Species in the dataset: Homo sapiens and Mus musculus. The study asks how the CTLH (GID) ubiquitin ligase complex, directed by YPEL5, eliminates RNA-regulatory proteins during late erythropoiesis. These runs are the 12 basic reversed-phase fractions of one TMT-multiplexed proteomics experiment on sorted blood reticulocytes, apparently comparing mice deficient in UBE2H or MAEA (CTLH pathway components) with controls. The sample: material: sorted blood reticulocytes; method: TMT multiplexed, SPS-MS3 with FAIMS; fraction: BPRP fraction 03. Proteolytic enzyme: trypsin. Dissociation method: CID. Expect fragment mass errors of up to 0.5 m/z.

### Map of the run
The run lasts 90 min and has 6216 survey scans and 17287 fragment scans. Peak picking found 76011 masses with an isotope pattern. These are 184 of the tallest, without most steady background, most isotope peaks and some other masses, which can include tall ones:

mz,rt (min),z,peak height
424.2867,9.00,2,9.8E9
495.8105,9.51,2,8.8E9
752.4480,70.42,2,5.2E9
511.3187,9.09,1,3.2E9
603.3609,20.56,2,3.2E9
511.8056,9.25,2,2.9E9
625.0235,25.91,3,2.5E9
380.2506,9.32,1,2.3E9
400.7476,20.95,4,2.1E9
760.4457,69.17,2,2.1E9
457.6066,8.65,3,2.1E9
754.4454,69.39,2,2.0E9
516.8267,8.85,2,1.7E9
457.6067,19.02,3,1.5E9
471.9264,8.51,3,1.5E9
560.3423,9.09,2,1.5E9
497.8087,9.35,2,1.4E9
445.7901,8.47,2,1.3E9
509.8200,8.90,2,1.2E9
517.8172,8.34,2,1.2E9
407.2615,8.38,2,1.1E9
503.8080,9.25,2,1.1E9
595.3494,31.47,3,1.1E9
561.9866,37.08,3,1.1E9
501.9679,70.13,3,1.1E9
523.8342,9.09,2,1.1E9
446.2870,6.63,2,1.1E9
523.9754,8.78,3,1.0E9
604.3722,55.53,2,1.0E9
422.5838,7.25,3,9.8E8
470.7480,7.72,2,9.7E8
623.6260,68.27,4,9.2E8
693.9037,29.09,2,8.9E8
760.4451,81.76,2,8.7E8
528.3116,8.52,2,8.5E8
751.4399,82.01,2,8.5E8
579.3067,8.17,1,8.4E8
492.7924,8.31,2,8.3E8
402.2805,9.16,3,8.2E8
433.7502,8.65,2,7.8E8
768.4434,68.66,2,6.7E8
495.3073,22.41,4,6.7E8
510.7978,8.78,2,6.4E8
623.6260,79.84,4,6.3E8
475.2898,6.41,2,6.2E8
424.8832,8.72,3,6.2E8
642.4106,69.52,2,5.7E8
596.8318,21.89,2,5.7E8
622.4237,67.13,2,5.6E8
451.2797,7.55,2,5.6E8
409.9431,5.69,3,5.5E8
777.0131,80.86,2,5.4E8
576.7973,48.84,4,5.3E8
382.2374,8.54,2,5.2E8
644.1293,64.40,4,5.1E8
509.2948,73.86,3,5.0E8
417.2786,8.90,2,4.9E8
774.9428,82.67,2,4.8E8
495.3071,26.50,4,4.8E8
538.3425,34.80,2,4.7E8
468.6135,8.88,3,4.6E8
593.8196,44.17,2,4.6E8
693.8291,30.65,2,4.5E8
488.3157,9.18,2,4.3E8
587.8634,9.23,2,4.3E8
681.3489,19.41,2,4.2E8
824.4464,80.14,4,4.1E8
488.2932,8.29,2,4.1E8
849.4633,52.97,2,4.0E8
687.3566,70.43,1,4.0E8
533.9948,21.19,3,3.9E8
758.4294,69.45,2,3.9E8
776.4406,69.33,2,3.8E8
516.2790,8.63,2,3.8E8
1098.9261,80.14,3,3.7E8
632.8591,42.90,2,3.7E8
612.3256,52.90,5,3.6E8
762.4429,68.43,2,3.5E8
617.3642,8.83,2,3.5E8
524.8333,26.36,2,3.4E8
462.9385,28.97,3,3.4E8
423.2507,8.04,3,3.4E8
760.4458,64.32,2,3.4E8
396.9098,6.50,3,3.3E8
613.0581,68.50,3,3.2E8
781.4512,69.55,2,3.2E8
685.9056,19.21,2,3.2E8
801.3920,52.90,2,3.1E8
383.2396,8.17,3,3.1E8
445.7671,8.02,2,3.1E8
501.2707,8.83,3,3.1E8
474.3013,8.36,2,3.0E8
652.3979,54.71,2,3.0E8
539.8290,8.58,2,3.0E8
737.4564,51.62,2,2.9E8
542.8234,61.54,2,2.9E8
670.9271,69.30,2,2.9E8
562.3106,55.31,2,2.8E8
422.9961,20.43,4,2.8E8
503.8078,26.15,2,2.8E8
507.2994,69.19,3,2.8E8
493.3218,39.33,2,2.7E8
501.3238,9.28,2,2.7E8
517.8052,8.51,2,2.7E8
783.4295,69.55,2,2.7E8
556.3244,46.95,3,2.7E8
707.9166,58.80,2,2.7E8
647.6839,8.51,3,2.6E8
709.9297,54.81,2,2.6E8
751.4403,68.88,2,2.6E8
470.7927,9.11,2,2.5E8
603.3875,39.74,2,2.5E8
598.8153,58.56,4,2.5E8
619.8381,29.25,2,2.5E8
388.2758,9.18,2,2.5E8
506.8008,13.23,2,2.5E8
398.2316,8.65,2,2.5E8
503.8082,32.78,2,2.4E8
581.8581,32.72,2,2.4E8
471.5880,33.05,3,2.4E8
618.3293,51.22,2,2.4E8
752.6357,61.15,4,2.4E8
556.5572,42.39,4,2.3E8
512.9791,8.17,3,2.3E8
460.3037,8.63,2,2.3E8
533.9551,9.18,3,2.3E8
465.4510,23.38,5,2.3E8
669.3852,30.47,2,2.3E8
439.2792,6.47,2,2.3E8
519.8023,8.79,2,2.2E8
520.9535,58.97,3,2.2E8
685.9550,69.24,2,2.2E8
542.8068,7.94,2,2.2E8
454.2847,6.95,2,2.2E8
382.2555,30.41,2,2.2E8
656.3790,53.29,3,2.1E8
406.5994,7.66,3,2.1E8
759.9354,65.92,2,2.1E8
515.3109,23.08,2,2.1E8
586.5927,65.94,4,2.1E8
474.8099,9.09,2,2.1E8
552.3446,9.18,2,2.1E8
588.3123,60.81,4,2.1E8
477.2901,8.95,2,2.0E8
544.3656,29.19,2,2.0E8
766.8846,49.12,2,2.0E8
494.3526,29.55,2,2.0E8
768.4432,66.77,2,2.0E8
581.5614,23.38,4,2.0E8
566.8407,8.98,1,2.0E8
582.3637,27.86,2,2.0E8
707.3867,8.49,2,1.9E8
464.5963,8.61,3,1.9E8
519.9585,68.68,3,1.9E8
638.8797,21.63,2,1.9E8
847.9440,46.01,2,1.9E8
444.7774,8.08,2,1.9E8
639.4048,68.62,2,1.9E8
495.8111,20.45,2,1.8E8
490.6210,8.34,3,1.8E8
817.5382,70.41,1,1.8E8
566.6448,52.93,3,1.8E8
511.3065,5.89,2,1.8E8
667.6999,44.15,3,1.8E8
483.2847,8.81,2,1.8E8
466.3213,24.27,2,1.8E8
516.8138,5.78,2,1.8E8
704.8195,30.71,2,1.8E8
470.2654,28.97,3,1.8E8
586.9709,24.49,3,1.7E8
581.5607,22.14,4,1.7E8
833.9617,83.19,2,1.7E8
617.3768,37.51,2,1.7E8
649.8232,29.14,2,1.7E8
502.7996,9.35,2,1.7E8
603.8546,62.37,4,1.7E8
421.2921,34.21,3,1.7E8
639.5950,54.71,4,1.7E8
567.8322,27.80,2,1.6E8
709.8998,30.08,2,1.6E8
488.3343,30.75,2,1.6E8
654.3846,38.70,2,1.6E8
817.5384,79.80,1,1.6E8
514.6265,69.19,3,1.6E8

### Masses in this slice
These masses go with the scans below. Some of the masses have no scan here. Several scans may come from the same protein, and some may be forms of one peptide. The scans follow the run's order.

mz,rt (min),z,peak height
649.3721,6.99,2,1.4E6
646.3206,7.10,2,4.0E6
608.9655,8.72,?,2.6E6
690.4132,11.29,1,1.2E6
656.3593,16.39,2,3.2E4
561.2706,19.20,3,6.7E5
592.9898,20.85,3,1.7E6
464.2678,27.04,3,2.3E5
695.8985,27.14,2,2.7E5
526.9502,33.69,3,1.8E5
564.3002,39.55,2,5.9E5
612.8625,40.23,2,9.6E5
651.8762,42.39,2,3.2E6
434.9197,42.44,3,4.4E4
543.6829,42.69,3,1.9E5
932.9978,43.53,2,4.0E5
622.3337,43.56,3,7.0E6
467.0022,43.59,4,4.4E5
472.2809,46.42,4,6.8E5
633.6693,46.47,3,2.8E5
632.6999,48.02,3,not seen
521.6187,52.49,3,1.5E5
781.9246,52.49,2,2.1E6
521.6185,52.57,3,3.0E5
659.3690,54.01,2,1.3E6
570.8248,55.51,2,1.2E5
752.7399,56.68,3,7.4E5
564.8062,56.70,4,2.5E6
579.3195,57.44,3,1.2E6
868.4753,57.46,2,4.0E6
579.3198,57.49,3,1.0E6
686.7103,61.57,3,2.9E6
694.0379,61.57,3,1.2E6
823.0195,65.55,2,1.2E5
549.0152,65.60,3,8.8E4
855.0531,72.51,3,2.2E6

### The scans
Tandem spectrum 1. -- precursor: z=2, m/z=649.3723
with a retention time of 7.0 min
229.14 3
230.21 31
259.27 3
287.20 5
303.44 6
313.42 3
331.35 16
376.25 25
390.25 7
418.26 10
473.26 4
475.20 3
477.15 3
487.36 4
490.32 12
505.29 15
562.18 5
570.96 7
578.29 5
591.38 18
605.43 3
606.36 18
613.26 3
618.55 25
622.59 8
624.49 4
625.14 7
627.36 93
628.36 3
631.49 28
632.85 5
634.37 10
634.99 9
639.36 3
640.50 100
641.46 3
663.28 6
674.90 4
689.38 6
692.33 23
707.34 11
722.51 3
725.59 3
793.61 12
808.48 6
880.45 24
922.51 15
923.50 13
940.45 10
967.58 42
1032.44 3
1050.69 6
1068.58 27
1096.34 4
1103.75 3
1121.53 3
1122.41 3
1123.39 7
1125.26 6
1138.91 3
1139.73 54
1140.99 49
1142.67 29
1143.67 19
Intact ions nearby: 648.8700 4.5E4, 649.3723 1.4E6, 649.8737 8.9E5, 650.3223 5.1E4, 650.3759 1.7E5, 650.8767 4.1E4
Interpretation: (tmt)-TSSTTTNK(tmt)
Conf.: secure
Protein: Epidermal growth factor receptor substrate 15 (Eps15, P42567)
Peak assignments: 331.35 is b1, 376.25 is y1, 390.25 is a2, 418.26 is b2, 473.26 is y2-NH3, 487.36 is b3-H2O, 490.32 is y2, 505.29 is b3, 591.38 is y3, 606.36 is b4, 640.50 is precursor-H2O(2+), 689.38 is b5-H2O, 692.33 is y4, 707.34 is b5, 793.61 is y5, 808.48 is b6, 880.45 is y6, 922.51 is b7, 967.58 is y7

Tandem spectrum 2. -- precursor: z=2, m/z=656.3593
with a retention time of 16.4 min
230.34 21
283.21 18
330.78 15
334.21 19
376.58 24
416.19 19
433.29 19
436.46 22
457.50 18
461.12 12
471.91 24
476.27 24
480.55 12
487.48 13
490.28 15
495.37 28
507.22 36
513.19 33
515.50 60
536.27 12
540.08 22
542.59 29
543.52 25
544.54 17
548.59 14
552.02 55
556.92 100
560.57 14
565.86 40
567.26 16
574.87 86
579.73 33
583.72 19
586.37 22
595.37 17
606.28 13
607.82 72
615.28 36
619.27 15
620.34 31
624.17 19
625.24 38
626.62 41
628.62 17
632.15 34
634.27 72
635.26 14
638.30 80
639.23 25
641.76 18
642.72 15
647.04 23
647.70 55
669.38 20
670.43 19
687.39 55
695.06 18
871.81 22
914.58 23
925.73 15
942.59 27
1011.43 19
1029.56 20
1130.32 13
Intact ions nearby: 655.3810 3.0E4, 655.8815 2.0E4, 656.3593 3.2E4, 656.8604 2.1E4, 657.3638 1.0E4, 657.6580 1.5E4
Interpretation: (tmt)-RLSTPSASTY
Conf.: probable
Protein: BCL2/adenovirus E1B 19 kDa protein-interacting protein 3-like (Bnip3l, Q9Z2F7)
Peak assignments: 283.21 is y2, 515.50 is b8(2+), 565.86 is b9(2+), 586.37 is b3, 625.24 is y6, 647.70 is precursor-H2O(2+), 669.38 is b4-H2O, 687.39 is b4, 942.59 is b7, 1011.43 is b8-H2O, 1029.56 is b8

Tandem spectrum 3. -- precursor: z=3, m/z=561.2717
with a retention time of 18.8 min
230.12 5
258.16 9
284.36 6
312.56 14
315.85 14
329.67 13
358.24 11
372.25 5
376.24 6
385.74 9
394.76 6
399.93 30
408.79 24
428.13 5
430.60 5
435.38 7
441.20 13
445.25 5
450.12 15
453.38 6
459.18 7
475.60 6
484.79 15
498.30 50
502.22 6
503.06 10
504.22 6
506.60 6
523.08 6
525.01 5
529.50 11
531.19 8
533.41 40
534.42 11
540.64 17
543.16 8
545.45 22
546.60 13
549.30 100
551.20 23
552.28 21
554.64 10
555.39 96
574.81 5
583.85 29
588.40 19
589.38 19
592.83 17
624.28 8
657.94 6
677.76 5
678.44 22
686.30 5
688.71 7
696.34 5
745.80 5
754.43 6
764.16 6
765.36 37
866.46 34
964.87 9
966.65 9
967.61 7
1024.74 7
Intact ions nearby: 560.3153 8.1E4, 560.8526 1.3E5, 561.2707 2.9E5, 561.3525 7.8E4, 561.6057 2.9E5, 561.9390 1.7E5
Interpretation: (tmt)-MHC(cam)GTTSDQFLR
Conf.: secure
Protein: 26S proteasome non-ATPase regulatory subunit 1 (Psmd1, Q3TXS7)
Peak assignments: 329.67 is b3(2+), 358.24 is b4(2+), 408.79 is b5(2+), 435.38 is y3, 459.18 is b6(2+), 498.30 is b2, 503.06 is b7(2+), 555.39 is precursor-H2O(3+), 583.85 is y10-H2O(2+), 592.83 is y10(2+), 624.28 is b9(2+), 678.44 is y5, 754.43 is b11(2+), 765.36 is y6, 866.46 is y7

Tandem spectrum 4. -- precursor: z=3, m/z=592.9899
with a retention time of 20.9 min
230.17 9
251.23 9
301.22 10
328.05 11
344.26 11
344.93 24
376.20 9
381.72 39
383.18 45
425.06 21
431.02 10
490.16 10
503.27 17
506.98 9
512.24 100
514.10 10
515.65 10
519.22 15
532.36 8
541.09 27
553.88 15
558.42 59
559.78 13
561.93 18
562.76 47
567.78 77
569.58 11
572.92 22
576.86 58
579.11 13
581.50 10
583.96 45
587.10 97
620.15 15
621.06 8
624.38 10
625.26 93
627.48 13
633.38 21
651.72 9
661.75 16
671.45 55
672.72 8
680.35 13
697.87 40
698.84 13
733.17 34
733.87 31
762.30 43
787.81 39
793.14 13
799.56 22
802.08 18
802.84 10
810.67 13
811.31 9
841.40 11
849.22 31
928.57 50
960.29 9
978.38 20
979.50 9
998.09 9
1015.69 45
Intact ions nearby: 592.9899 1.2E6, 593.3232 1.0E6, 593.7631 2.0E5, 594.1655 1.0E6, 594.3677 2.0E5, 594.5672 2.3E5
Interpretation: (tmt)-LSQLQESHLEAHR
Conf.: secure
Protein: Epidermal growth factor receptor substrate 15-like 1 (Eps15l1, Q60902)
Peak assignments: 381.72 is y6(2+), 383.18 is y3, 490.16 is y8(2+), 512.24 is y4, 553.88 is y9(2+), 558.42 is b3, 576.86 is b8(2+), 587.10 is precursor-H2O(3+), 625.26 is y5, 633.38 is b9(2+), 671.45 is b4, 697.87 is b10(2+), 733.17 is b11(2+), 762.30 is y6, 793.14 is b12-H2O(2+), 799.56 is b5, 802.08 is b12(2+), 849.22 is y7, 928.57 is b6, 978.38 is y8, 979.50 is y8+i, 1015.69 is b7

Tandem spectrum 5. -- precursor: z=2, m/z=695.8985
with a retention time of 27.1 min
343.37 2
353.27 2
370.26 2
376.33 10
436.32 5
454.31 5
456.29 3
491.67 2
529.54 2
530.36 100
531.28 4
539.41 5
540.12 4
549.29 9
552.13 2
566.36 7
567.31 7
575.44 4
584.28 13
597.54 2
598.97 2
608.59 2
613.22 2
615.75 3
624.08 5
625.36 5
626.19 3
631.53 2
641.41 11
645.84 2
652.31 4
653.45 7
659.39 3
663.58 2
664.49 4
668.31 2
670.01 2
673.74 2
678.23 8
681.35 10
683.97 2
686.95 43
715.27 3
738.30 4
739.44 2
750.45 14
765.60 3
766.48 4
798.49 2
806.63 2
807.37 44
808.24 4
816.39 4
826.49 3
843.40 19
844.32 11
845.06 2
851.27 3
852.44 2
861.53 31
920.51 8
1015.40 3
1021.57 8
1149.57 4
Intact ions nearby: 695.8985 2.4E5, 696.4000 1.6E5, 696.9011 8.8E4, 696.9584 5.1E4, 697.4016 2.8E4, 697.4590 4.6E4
Interpretation: QLQTLGGYPGK(tmt)
Conf.: secure
Protein: Protein SLFN14 (Slfn14, V9GXG1)
Peak assignments: 353.27 is b3-NH3, 370.26 is b3, 376.33 is y1, 454.31 is b4-NH3, 530.36 is y3, 531.28 is y3+i, 567.31 is b5-NH3, 575.44 is y9(2+), 584.28 is b5, 641.41 is b6, 681.35 is b7-NH3, 686.95 is precursor-H2O(2+), 750.45 is y5, 807.37 is y6, 808.24 is y6+i, 843.40 is b8-H2O, 844.32 is b8-H2O+i, 861.53 is b8, 920.51 is y7, 1015.40 is b10, 1021.57 is y8, 1149.57 is y9

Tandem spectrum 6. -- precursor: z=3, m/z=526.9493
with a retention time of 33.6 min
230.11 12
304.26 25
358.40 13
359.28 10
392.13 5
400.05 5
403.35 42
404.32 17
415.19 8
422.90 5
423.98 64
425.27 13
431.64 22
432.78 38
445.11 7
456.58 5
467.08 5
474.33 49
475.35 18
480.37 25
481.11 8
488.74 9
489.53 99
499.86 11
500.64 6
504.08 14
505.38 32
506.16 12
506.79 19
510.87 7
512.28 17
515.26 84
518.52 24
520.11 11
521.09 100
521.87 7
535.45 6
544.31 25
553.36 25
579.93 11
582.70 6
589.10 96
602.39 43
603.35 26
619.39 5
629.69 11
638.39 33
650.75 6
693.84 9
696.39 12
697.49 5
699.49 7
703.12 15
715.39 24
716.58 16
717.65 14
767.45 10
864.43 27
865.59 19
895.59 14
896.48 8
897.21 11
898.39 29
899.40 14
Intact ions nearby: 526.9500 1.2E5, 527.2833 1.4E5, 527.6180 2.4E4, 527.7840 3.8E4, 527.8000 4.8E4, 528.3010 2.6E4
Interpretation: (tmt)-ITDGTM(ox)LQAVER
Conf.: secure
Protein: Coatomer subunit gamma-2 (Copg2, Q9QXK3)
Peak assignments: 304.26 is y2, 358.40 is y6(2+), 403.35 is y3, 422.90 is y7-H2O(2+), 423.98 is b6-H2O(2+), 432.78 is b6(2+), 474.33 is y4, 475.35 is y4+i, 480.37 is b7-H2O(2+), 489.53 is b7(2+), 510.87 is y9(2+), 521.09 is precursor-H2O(3+), 544.31 is b8-H2O(2+), 553.36 is b8(2+), 579.93 is b9-H2O(2+), 589.10 is b9(2+), 602.39 is y5, 638.39 is b10(2+), 699.49 is b5-H2O, 703.12 is b11(2+), 715.39 is y6, 864.43 is b6

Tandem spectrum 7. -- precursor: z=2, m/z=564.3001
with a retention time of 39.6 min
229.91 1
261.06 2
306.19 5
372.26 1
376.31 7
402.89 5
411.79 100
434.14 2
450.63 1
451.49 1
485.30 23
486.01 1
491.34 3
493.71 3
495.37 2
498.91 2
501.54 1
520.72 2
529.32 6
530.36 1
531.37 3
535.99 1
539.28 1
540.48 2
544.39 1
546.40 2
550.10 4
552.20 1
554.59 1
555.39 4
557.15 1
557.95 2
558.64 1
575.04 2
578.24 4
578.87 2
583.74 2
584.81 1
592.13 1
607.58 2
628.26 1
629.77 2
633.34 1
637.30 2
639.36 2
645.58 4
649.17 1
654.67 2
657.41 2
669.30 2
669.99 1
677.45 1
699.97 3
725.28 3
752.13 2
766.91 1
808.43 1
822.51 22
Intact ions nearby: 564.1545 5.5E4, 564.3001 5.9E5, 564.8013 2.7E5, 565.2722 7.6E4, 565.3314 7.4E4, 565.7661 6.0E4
Interpretation: SAFPFSDK(tmt)
Conf.: secure
Protein: Clathrin interactor 1 (Clint1, Q99KN9)
Peak assignments: 306.19 is b3, 376.31 is y1, 411.79 is y5(2+), 485.30 is y6(2+), 491.34 is y2, 550.10 is b5, 555.39 is precursor-H2O(2+), 578.24 is y3, 637.30 is b6, 725.28 is y4, 822.51 is y5

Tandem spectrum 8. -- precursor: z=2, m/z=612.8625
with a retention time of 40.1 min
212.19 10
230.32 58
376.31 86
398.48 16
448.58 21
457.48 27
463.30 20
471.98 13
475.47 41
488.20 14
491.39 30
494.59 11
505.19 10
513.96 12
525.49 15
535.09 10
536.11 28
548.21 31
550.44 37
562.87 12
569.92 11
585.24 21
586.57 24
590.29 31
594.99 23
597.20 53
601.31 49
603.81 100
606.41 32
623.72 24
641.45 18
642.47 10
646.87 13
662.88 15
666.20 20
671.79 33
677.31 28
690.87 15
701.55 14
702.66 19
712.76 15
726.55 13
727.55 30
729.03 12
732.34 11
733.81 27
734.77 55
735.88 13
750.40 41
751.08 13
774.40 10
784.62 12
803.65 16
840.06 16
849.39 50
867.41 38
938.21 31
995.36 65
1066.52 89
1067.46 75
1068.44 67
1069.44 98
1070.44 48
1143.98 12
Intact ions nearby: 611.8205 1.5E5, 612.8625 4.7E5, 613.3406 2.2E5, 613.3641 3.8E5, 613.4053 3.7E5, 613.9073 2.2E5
Interpretation: (tmt)-GGFGAMVK(tmt)
Conf.: secure
Protein: a variant or close relative of Epidermal growth factor receptor substrate 15-like 1 (Eps15l1, Q60902)
Peak assignments: 376.31 is y1, 457.48 is y2-H2O, 463.30 is a3, 475.47 is y2, 491.39 is b3, 548.21 is b4, 601.31 is b5-H2O, 603.81 is precursor-H2O(2+), 606.41 is y3, 677.31 is y4, 732.34 is b6-H2O, 750.40 is b6, 849.39 is b7

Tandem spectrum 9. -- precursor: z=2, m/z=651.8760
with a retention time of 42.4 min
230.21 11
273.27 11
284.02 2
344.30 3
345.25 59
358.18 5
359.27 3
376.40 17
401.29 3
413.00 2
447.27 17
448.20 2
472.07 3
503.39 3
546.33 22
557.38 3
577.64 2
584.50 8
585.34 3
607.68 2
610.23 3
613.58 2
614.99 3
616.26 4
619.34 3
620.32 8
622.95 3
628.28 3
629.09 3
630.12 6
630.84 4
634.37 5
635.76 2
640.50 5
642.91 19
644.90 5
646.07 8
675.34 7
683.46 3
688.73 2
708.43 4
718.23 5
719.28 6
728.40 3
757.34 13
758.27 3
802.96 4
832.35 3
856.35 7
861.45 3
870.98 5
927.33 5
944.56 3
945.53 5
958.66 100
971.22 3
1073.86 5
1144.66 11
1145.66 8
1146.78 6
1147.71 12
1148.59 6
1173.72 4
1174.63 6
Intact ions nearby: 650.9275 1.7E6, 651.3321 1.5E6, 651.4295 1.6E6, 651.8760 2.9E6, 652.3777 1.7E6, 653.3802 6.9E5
Interpretation: (tmt)-DPWEVAK(tmt)
Conf.: secure
Protein: Uncharacterized protein CXorf38 homolog (Q8C5K5)
Peak assignments: 345.25 is b1, 358.18 is y1-H2O, 376.40 is y1, 447.27 is y2, 448.20 is y2+i, 546.33 is y3, 610.23 is b3-H2O, 628.28 is b3, 642.91 is precursor-H2O(2+), 675.34 is y4, 757.34 is b4, 758.27 is b4+i, 856.35 is b5, 861.45 is y5, 927.33 is b6, 958.66 is y6

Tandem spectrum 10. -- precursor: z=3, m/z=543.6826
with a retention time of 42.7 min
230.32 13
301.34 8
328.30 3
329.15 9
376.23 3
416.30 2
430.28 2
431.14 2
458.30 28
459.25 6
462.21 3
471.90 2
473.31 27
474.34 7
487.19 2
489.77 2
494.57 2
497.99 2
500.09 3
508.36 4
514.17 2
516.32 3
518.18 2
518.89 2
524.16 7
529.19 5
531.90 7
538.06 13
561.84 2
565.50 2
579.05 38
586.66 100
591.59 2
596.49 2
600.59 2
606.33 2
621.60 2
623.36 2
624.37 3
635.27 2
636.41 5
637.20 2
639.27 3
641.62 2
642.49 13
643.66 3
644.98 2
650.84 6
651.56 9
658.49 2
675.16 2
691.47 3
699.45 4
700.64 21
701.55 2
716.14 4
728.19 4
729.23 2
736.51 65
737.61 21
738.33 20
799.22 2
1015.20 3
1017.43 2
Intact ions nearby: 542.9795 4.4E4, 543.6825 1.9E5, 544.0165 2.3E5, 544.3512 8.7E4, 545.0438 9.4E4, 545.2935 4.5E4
Interpretation: (tmt)-VEPPFK(tmt)PK(tmt)
Conf.: secure
Protein: Protein kinase C delta type (Prkcd, P28867)
Peak assignments: 301.34 is a1, 329.15 is b1, 376.23 is y1, 430.28 is a2, 458.30 is b2, 459.25 is b2+i, 473.31 is y2, 474.34 is y2+i, 579.05 is b6(2+), 586.66 is y6(2+), 650.84 is y7(2+)

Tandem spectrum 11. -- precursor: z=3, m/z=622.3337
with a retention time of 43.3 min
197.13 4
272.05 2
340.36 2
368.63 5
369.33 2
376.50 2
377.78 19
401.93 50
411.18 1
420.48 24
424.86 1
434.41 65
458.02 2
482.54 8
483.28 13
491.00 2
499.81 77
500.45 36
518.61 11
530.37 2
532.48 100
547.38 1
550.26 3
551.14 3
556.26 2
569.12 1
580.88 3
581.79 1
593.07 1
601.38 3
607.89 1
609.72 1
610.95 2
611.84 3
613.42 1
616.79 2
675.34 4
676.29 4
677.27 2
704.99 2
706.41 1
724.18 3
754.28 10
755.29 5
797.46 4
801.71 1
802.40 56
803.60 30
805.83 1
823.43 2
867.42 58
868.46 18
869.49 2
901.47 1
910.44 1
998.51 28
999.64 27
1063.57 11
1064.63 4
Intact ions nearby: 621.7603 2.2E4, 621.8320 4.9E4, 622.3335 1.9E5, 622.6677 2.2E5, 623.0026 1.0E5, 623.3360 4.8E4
Interpretation: (tmt)-HADGSGLPVPSAQFPR
Conf.: probable
Protein: Protein SLFN14 (Slfn14, V9GXG1)
Peak assignments: 377.78 is b6(2+), 401.93 is y7(2+), 434.41 is b7(2+), 499.81 is y9(2+), 532.48 is b9(2+), 580.88 is b10(2+), 601.38 is y5-NH3, 754.28 is b6, 755.29 is b6+i, 797.46 is b14(2+), 802.40 is y7, 803.60 is y7+i, 867.42 is b7, 868.46 is b7+i, 901.47 is y8, 998.51 is y9, 1063.57 is b9, 1064.63 is b9+i

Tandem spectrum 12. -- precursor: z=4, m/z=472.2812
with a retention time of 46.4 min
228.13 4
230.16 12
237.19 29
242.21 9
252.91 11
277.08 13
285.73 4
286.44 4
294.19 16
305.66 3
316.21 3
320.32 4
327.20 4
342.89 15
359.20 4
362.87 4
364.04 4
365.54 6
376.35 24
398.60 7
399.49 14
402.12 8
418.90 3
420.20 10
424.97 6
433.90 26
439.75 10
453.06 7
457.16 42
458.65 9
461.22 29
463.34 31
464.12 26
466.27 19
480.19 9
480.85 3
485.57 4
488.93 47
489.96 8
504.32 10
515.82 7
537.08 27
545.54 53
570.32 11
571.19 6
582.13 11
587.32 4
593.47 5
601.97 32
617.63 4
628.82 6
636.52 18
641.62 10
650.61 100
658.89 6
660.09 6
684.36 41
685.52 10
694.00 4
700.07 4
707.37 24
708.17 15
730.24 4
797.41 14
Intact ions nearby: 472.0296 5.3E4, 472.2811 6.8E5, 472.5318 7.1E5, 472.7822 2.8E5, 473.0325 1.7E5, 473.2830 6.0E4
Interpretation: (tmt)-INLNLIHDHNPK(tmt)
Conf.: secure
Protein: Elongator complex protein 1 (Elp1, Q7TT37)
Peak assignments: 237.19 is y2(2+), 294.19 is y3(2+), 359.20 is y1-NH3, 376.35 is y1, 420.20 is y5(2+), 457.16 is b2, 488.93 is y6(2+), 545.54 is y7(2+), 570.32 is b3, 587.32 is y3, 601.97 is y8(2+), 650.61 is b9(2+), 658.89 is y9(2+), 684.36 is b4, 685.52 is b4+i, 707.37 is b10(2+) or y4-NH3, 797.41 is b5

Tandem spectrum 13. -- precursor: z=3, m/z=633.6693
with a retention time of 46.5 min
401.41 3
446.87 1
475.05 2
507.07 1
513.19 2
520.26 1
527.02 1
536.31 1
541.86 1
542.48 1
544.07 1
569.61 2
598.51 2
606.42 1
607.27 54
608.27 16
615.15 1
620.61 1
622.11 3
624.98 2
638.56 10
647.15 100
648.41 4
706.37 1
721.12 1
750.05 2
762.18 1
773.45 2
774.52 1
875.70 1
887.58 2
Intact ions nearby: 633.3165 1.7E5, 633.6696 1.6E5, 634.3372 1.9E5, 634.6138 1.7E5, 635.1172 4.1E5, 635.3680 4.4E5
Interpretation: (tmt)-YVDPGNHNSGIDLLR
Conf.: secure
Protein: Claudin domain-containing protein 1 (Cldnd1, Q9CQX5)
Peak assignments: 401.41 is y3, 607.27 is b3 or b9(2+), 647.15 is y12(2+), 773.45 is y7, 774.52 is y7+i, 887.58 is y8

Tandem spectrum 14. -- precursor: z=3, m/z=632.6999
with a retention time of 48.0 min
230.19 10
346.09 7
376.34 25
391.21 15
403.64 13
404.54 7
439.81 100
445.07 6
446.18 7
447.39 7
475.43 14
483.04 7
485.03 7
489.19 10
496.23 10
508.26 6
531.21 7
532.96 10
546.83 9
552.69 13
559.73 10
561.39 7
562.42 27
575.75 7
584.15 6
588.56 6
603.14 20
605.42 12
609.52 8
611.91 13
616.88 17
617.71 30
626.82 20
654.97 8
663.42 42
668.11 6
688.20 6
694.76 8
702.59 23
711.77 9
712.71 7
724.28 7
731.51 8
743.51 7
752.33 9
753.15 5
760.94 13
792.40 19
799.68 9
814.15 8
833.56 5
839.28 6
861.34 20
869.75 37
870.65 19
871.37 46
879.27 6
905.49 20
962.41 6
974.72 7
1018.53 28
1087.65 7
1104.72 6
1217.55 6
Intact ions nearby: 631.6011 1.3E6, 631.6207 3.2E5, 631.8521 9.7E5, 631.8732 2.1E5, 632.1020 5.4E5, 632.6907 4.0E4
Interpretation: (tmt)-YDRVDIIETSVK(tmt)
Conf.: secure
Protein: Elongator complex protein 1 (Elp1, Q7TT37)
Peak assignments: 376.34 is y1, 439.81 is b5(2+), 475.43 is y2, 496.23 is b6(2+), 508.26 is b2, 552.69 is b7(2+), 562.42 is y3, 616.88 is y9(2+), 617.71 is b8(2+), 626.82 is precursor-H2O(3+), 663.42 is y4, 668.11 is b9(2+), 694.76 is y10(2+), 702.59 is b10-H2O(2+), 711.77 is b10(2+), 743.51 is y11-H2O(2+), 760.94 is b11(2+), 792.40 is y5, 861.34 is b5-NH3, 905.49 is y6, 1018.53 is y7, 1087.65 is b7-NH3, 1104.72 is b7

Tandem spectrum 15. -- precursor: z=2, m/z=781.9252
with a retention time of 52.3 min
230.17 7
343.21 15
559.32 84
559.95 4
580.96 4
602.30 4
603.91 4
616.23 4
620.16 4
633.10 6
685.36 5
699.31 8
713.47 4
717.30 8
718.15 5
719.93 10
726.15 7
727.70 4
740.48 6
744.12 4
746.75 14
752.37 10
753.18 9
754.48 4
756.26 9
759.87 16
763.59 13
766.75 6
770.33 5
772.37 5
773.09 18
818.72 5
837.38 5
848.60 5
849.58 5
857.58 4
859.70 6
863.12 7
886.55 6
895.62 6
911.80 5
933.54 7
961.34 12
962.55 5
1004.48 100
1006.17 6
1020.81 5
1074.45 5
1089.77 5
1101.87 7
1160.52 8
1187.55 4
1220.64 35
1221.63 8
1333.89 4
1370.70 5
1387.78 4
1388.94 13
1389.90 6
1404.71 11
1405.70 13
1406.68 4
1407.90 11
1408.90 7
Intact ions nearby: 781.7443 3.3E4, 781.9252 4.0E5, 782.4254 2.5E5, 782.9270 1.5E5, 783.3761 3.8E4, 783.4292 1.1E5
Interpretation: (tmt)-ITDGTMLQAVER
Conf.: secure
Protein: Coatomer subunit gamma-2 (Copg2, Q9QXK3)
Peak assignments: 343.21 is b1, 559.32 is b3, 602.30 is y5, 616.23 is b4, 699.31 is b5-H2O, 717.30 is b5, 773.09 is precursor-H2O(2+), 933.54 is a7, 961.34 is b7, 1004.48 is y9, 1160.52 is b9, 1220.64 is y11, 1221.63 is y11+i, 1370.70 is b11-H2O, 1388.94 is b11, 1389.90 is b11+i

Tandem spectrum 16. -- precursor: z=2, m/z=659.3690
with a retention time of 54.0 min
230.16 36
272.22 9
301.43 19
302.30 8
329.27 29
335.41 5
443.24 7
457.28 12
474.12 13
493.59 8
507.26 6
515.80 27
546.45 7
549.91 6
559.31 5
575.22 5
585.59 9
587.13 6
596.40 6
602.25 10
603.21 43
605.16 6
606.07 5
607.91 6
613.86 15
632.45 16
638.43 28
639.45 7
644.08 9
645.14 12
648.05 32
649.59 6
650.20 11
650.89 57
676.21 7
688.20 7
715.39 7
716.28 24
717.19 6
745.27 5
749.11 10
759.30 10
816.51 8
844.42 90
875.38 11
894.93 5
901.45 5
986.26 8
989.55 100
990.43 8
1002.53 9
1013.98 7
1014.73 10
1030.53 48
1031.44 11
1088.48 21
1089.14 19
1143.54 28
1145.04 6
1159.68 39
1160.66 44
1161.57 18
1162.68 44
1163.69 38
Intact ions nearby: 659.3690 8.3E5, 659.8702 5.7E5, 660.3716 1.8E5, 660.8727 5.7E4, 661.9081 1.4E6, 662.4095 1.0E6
Interpretation: (tmt)-VNC(cam)LQWIR
Conf.: secure
Protein: Elongator complex protein 2 (Elp2, Q91WG4)
Peak assignments: 329.27 is b1, 443.24 is b2, 457.28 is y3-NH3, 474.12 is y3, 575.22 is a3, 602.25 is y4, 603.21 is b3, 650.20 is precursor-H2O(2+), 715.39 is y5, 716.28 is b4, 717.19 is b4+i, 844.42 is b5, 875.38 is y6, 989.55 is y7, 990.43 is y7+i, 1002.53 is a6, 1030.53 is b6, 1031.44 is b6+i, 1143.54 is b7

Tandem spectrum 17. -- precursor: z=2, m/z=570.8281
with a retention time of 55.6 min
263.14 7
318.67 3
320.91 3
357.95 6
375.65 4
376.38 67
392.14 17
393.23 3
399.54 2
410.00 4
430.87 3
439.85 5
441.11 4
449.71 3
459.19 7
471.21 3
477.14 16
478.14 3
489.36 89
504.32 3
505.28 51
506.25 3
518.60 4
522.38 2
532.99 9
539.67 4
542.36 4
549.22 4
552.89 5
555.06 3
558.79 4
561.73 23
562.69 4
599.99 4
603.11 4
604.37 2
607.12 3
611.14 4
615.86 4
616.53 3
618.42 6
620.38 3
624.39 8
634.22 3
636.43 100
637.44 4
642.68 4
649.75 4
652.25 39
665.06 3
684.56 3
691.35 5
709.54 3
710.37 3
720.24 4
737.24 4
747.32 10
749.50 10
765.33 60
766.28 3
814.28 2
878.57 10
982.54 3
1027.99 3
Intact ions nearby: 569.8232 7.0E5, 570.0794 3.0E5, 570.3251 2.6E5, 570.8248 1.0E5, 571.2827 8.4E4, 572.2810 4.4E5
Interpretation: FDEIFLK(tmt)
Conf.: secure
Protein: Epidermal growth factor receptor substrate 15-like 1 (Eps15l1, Q60902)
Peak assignments: 263.14 is b2, 376.38 is y1, 392.14 is b3, 393.23 is b3+i, 489.36 is y2, 505.28 is b4, 506.25 is b4+i, 561.73 is precursor-H2O(2+), 618.42 is y3-H2O, 634.22 is b5-H2O, 636.43 is y3, 637.44 is y3+i, 652.25 is b5, 747.32 is b6-H2O, 749.50 is y4, 765.33 is b6, 766.28 is b6+i, 878.57 is y5

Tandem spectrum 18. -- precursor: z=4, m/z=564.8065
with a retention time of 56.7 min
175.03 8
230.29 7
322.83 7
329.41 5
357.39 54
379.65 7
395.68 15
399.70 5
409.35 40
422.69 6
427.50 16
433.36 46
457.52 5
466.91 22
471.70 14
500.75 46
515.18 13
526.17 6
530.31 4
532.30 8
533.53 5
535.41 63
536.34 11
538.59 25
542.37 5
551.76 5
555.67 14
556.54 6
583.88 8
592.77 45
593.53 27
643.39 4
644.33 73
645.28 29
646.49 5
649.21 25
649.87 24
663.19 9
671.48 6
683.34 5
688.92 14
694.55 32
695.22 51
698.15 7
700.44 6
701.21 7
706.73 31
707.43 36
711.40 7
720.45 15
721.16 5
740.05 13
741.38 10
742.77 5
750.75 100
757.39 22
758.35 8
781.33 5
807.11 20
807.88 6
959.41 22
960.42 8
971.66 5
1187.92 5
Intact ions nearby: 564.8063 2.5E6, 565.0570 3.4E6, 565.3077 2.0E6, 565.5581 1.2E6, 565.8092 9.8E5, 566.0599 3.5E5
Interpretation: (tmt)-VWELSDIDHDGK(tmt)LDR
Conf.: secure
Protein: Epidermal growth factor receptor substrate 15 (Eps15, P42567)
Peak assignments: 175.03 is y1, 357.39 is y7(3+), 395.68 is y8(3+), 409.35 is y5(2+), 433.36 is y9(3+), 466.91 is y6(2+), 471.70 is y10(3+), 500.75 is y11(3+), 515.18 is b2, 535.41 is y7(2+), 538.59 is y12(3+), 583.88 is y8-H2O(2+), 592.77 is y8(2+), 644.33 is b3, 645.28 is b3+i, 649.21 is y9(2+), 663.19 is b9(2+), 706.73 is y10(2+), 711.40 is b10-H2O(2+), 720.45 is b10(2+), 740.05 is b11-H2O(2+), 741.38 is y11-H2O(2+), 750.75 is y11(2+), 757.39 is b4, 758.35 is b4+i, 807.11 is y12(2+), 959.41 is b6, 960.42 is b6+i

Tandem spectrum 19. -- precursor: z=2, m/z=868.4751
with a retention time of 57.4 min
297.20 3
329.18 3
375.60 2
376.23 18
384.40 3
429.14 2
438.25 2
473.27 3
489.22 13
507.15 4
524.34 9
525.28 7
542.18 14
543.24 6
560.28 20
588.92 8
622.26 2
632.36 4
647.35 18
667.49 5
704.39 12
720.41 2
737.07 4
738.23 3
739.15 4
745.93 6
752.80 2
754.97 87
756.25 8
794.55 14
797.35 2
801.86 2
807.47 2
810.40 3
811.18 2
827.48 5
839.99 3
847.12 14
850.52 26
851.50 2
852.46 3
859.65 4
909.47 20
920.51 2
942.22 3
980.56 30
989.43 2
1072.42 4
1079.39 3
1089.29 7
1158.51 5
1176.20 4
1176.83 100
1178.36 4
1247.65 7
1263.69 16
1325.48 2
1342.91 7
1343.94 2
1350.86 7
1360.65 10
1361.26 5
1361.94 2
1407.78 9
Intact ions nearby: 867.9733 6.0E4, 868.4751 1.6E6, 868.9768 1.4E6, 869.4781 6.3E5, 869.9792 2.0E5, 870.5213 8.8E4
Interpretation: NITGSSPVADFSAIK(tmt)
Conf.: secure
Protein: Epidermal growth factor receptor substrate 15 (Eps15, P42567)
Peak assignments: 329.18 is b3, 376.23 is y1, 473.27 is b5, 489.22 is y2, 542.18 is b6-H2O, 560.28 is b6 or y3, 632.36 is y10(2+), 647.35 is y4, 704.39 is y12(2+), 754.97 is y13(2+), 756.25 is b8, 794.55 is y5, 810.40 is b9-NH3, 827.48 is b9, 909.47 is y6, 980.56 is y7, 1072.42 is b11-NH3, 1176.83 is y9, 1247.65 is b13, 1263.69 is y10, 1350.86 is y11, 1360.65 is b14, 1407.78 is y12

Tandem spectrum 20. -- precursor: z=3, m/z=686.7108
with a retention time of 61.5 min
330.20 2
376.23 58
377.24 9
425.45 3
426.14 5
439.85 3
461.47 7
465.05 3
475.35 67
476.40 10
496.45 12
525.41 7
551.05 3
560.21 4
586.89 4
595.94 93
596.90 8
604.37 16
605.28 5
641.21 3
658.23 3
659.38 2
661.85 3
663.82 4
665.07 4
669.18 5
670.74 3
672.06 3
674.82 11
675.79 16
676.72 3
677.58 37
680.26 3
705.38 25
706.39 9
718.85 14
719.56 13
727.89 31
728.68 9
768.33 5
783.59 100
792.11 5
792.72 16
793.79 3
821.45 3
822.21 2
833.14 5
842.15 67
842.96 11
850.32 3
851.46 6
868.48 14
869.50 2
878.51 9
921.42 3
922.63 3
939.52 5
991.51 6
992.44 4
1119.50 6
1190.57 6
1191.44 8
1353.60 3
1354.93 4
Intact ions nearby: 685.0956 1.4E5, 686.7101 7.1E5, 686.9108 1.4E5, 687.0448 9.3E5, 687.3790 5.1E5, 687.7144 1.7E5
Interpretation: (tmt)-ELGEYGLQAYTEVK(tmt)
Conf.: secure
Protein: Aldehyde dehydrogenase, mitochondrial (Aldh2, P47738)
Peak assignments: 376.23 is y1, 377.24 is y1+i, 475.35 is y2, 476.40 is y2+i, 496.45 is b7(2+), 586.89 is b9-H2O(2+), 595.94 is b9(2+), 604.37 is y3, 605.28 is y3+i, 658.23 is b4, 677.58 is b10(2+), 705.38 is y4, 706.39 is y4+i, 718.85 is b11-H2O(2+), 727.89 is b11(2+), 783.59 is b12-H2O(2+), 792.72 is b12(2+), 821.45 is b5, 842.15 is b13(2+), 851.46 is y5-NH3, 868.48 is y5, 869.50 is y5+i, 878.51 is b6, 921.42 is y6-H2O, 939.52 is y6, 991.51 is b7, 992.44 is b7+i, 1119.50 is b8, 1190.57 is b9, 1353.60 is b10

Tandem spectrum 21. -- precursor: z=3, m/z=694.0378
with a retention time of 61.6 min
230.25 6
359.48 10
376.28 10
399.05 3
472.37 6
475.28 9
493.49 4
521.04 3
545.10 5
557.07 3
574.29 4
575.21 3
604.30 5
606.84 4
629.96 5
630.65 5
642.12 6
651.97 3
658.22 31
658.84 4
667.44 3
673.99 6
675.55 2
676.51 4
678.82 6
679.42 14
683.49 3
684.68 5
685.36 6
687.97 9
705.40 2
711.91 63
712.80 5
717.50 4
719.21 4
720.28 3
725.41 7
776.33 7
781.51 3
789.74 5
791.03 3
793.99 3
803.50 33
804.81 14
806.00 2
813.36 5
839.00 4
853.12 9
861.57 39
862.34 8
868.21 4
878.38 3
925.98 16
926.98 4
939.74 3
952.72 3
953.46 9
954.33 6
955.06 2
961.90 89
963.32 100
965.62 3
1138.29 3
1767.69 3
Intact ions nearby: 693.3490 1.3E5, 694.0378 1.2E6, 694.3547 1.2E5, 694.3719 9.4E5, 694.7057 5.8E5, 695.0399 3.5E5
Interpretation: no peptide assigned

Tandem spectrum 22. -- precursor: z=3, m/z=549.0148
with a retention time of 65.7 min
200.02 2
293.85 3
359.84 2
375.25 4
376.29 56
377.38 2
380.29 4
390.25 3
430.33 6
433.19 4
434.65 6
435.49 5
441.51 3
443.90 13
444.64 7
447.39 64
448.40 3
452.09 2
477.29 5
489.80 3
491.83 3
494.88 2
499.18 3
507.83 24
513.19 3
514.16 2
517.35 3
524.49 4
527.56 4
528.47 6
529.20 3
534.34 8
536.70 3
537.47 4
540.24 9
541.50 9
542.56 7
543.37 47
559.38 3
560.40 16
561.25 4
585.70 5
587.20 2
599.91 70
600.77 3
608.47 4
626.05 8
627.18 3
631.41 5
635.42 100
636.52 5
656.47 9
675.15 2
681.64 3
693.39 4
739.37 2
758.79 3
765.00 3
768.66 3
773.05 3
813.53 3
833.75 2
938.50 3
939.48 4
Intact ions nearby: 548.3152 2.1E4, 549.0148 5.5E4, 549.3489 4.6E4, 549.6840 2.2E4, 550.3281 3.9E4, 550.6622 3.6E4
Interpretation: (tmt)-SILLTEQALAK(tmt)
Conf.: secure
Protein: Extracellular glycoprotein lacritin (LACRT, Q9GZZ8, Homo sapiens)
Peak assignments: 376.29 is y1, 377.38 is y1+i, 380.29 is y5(2+), 443.90 is b6(2+), 447.39 is y2, 448.40 is y2+i, 507.83 is b7(2+), 534.34 is b8-H2O(2+), 560.40 is y3, 561.25 is y3+i, 599.91 is b9(2+), 608.47 is y9(2+), 631.41 is y4, 635.42 is b10(2+), 656.47 is b4

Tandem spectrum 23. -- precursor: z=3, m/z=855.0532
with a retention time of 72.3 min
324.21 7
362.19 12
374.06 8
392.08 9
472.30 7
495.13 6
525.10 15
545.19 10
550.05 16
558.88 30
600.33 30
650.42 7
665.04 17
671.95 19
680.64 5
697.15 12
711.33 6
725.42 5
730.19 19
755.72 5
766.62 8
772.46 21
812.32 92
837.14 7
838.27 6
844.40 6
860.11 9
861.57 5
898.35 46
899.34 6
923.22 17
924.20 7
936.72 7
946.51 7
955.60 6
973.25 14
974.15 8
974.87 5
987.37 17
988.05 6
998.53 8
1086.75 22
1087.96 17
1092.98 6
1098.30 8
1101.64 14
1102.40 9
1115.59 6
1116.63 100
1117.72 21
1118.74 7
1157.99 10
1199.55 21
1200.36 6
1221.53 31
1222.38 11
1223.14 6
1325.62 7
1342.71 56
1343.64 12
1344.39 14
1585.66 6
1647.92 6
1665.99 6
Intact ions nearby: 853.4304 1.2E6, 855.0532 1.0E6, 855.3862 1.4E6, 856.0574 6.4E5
Interpretation: (tmt)-IEEEEQEPEPPEPFEYIDD
Conf.: probable
Protein: 26S proteasome non-ATPase regulatory subunit 1 (Psmd1, Q3TXS7)
Peak assignments: 362.19 is y3, 472.30 is b2, 525.10 is y4, 558.88 is b7(2+), 671.95 is b9(2+), 711.33 is b10-H2O(2+), 730.19 is b4, 898.35 is y7, 899.34 is y7+i, 946.51 is b14-H2O(2+), 955.60 is b14(2+), 987.37 is b6, 1101.64 is b16(2+), 1116.63 is b7, 1117.72 is b7+i, 1157.99 is b17(2+), 1221.53 is y10, 1222.38 is y10+i, 1325.62 is b9-NH3, 1342.71 is b9, 1343.64 is b9+i, 1665.99 is b12

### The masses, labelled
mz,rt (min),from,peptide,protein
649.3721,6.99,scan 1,(tmt)-TSSTTTNK(tmt),Eps15
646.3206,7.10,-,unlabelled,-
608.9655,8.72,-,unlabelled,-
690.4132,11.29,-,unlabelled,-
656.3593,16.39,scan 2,(tmt)-RLSTPSASTY,Bnip3l
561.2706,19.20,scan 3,(tmt)-MHC(cam)GTTSDQFLR,Psmd1
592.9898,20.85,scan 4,(tmt)-LSQLQESHLEAHR,Eps15l1
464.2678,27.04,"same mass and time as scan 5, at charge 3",QLQTLGGYPGK(tmt),Slfn14
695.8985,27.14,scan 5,QLQTLGGYPGK(tmt),Slfn14
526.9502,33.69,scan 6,(tmt)-ITDGTM(ox)LQAVER,Copg2
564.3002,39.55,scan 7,SAFPFSDK(tmt),Clint1
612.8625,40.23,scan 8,(tmt)-GGFGAMVK(tmt),a variant or close relative of Eps15l1
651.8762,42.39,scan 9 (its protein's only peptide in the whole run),(tmt)-DPWEVAK(tmt),Uncharacterized protein CXorf38 homolog (Q8C5K5) (rests on one peptide)
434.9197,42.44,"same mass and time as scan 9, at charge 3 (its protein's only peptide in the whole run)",(tmt)-DPWEVAK(tmt),Uncharacterized protein CXorf38 homolog (Q8C5K5) (rests on one peptide)
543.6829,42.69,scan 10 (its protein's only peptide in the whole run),(tmt)-VEPPFK(tmt)PK(tmt),Prkcd (rests on one peptide)
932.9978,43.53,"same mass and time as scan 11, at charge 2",(tmt)-HADGSGLPVPSAQFPR,Slfn14
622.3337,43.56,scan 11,(tmt)-HADGSGLPVPSAQFPR,Slfn14
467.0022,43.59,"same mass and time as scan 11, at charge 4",(tmt)-HADGSGLPVPSAQFPR,Slfn14
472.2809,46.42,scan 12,(tmt)-INLNLIHDHNPK(tmt),Elp1
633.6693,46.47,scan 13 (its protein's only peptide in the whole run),(tmt)-YVDPGNHNSGIDLLR,Cldnd1 (rests on one peptide)
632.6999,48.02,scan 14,(tmt)-YDRVDIIETSVK(tmt),Elp1
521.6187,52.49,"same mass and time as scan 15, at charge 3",(tmt)-ITDGTMLQAVER,Copg2
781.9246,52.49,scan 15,(tmt)-ITDGTMLQAVER,Copg2
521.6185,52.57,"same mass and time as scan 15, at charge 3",(tmt)-ITDGTMLQAVER,Copg2
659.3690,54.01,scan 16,(tmt)-VNC(cam)LQWIR,Elp2
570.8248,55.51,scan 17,FDEIFLK(tmt),Eps15l1
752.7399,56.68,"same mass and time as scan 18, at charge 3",(tmt)-VWELSDIDHDGK(tmt)LDR,Eps15
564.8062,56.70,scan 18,(tmt)-VWELSDIDHDGK(tmt)LDR,Eps15
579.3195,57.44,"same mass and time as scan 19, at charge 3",NITGSSPVADFSAIK(tmt),Eps15
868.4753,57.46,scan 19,NITGSSPVADFSAIK(tmt),Eps15
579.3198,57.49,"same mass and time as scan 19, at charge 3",NITGSSPVADFSAIK(tmt),Eps15
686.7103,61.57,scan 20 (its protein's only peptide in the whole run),(tmt)-ELGEYGLQAYTEVK(tmt),Aldh2 (rests on one peptide)
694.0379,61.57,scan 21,unlabelled,-
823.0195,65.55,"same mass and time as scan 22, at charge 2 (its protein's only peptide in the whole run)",(tmt)-SILLTEQALAK(tmt),LACRT (rests on one peptide)
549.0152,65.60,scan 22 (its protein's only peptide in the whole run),(tmt)-SILLTEQALAK(tmt),LACRT (rests on one peptide)
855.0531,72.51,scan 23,(tmt)-IEEEEQEPEPPEPFEYIDD,Psmd1

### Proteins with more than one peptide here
- Scans 1, 18 and 19: 3 peptides of Epidermal growth factor receptor substrate 15 (Eps15, P42567). These scans cover residues 168-182, 319-333 and 830-837 of its 897 residues.
- Scans 3 and 23: 2 peptides of 26S proteasome non-ATPase regulatory subunit 1 (Psmd1, Q3TXS7). These scans cover residues 376-387 and 935-953 of its 953 residues.
- Scans 4, 8 and 17: 3 peptides of Epidermal growth factor receptor substrate 15-like 1 (Eps15l1, Q60902) or of its close relatives.
- Scans 5 and 11: 2 peptides of Protein SLFN14 (Slfn14, V9GXG1). These scans cover residues 486-496 and 701-716 of its 899 residues.
- Scans 12 and 14: 2 peptides of Elongator complex protein 1 (Elp1, Q7TT37). These scans cover residues 751-762 and 1100-1111 of its 1333 residues.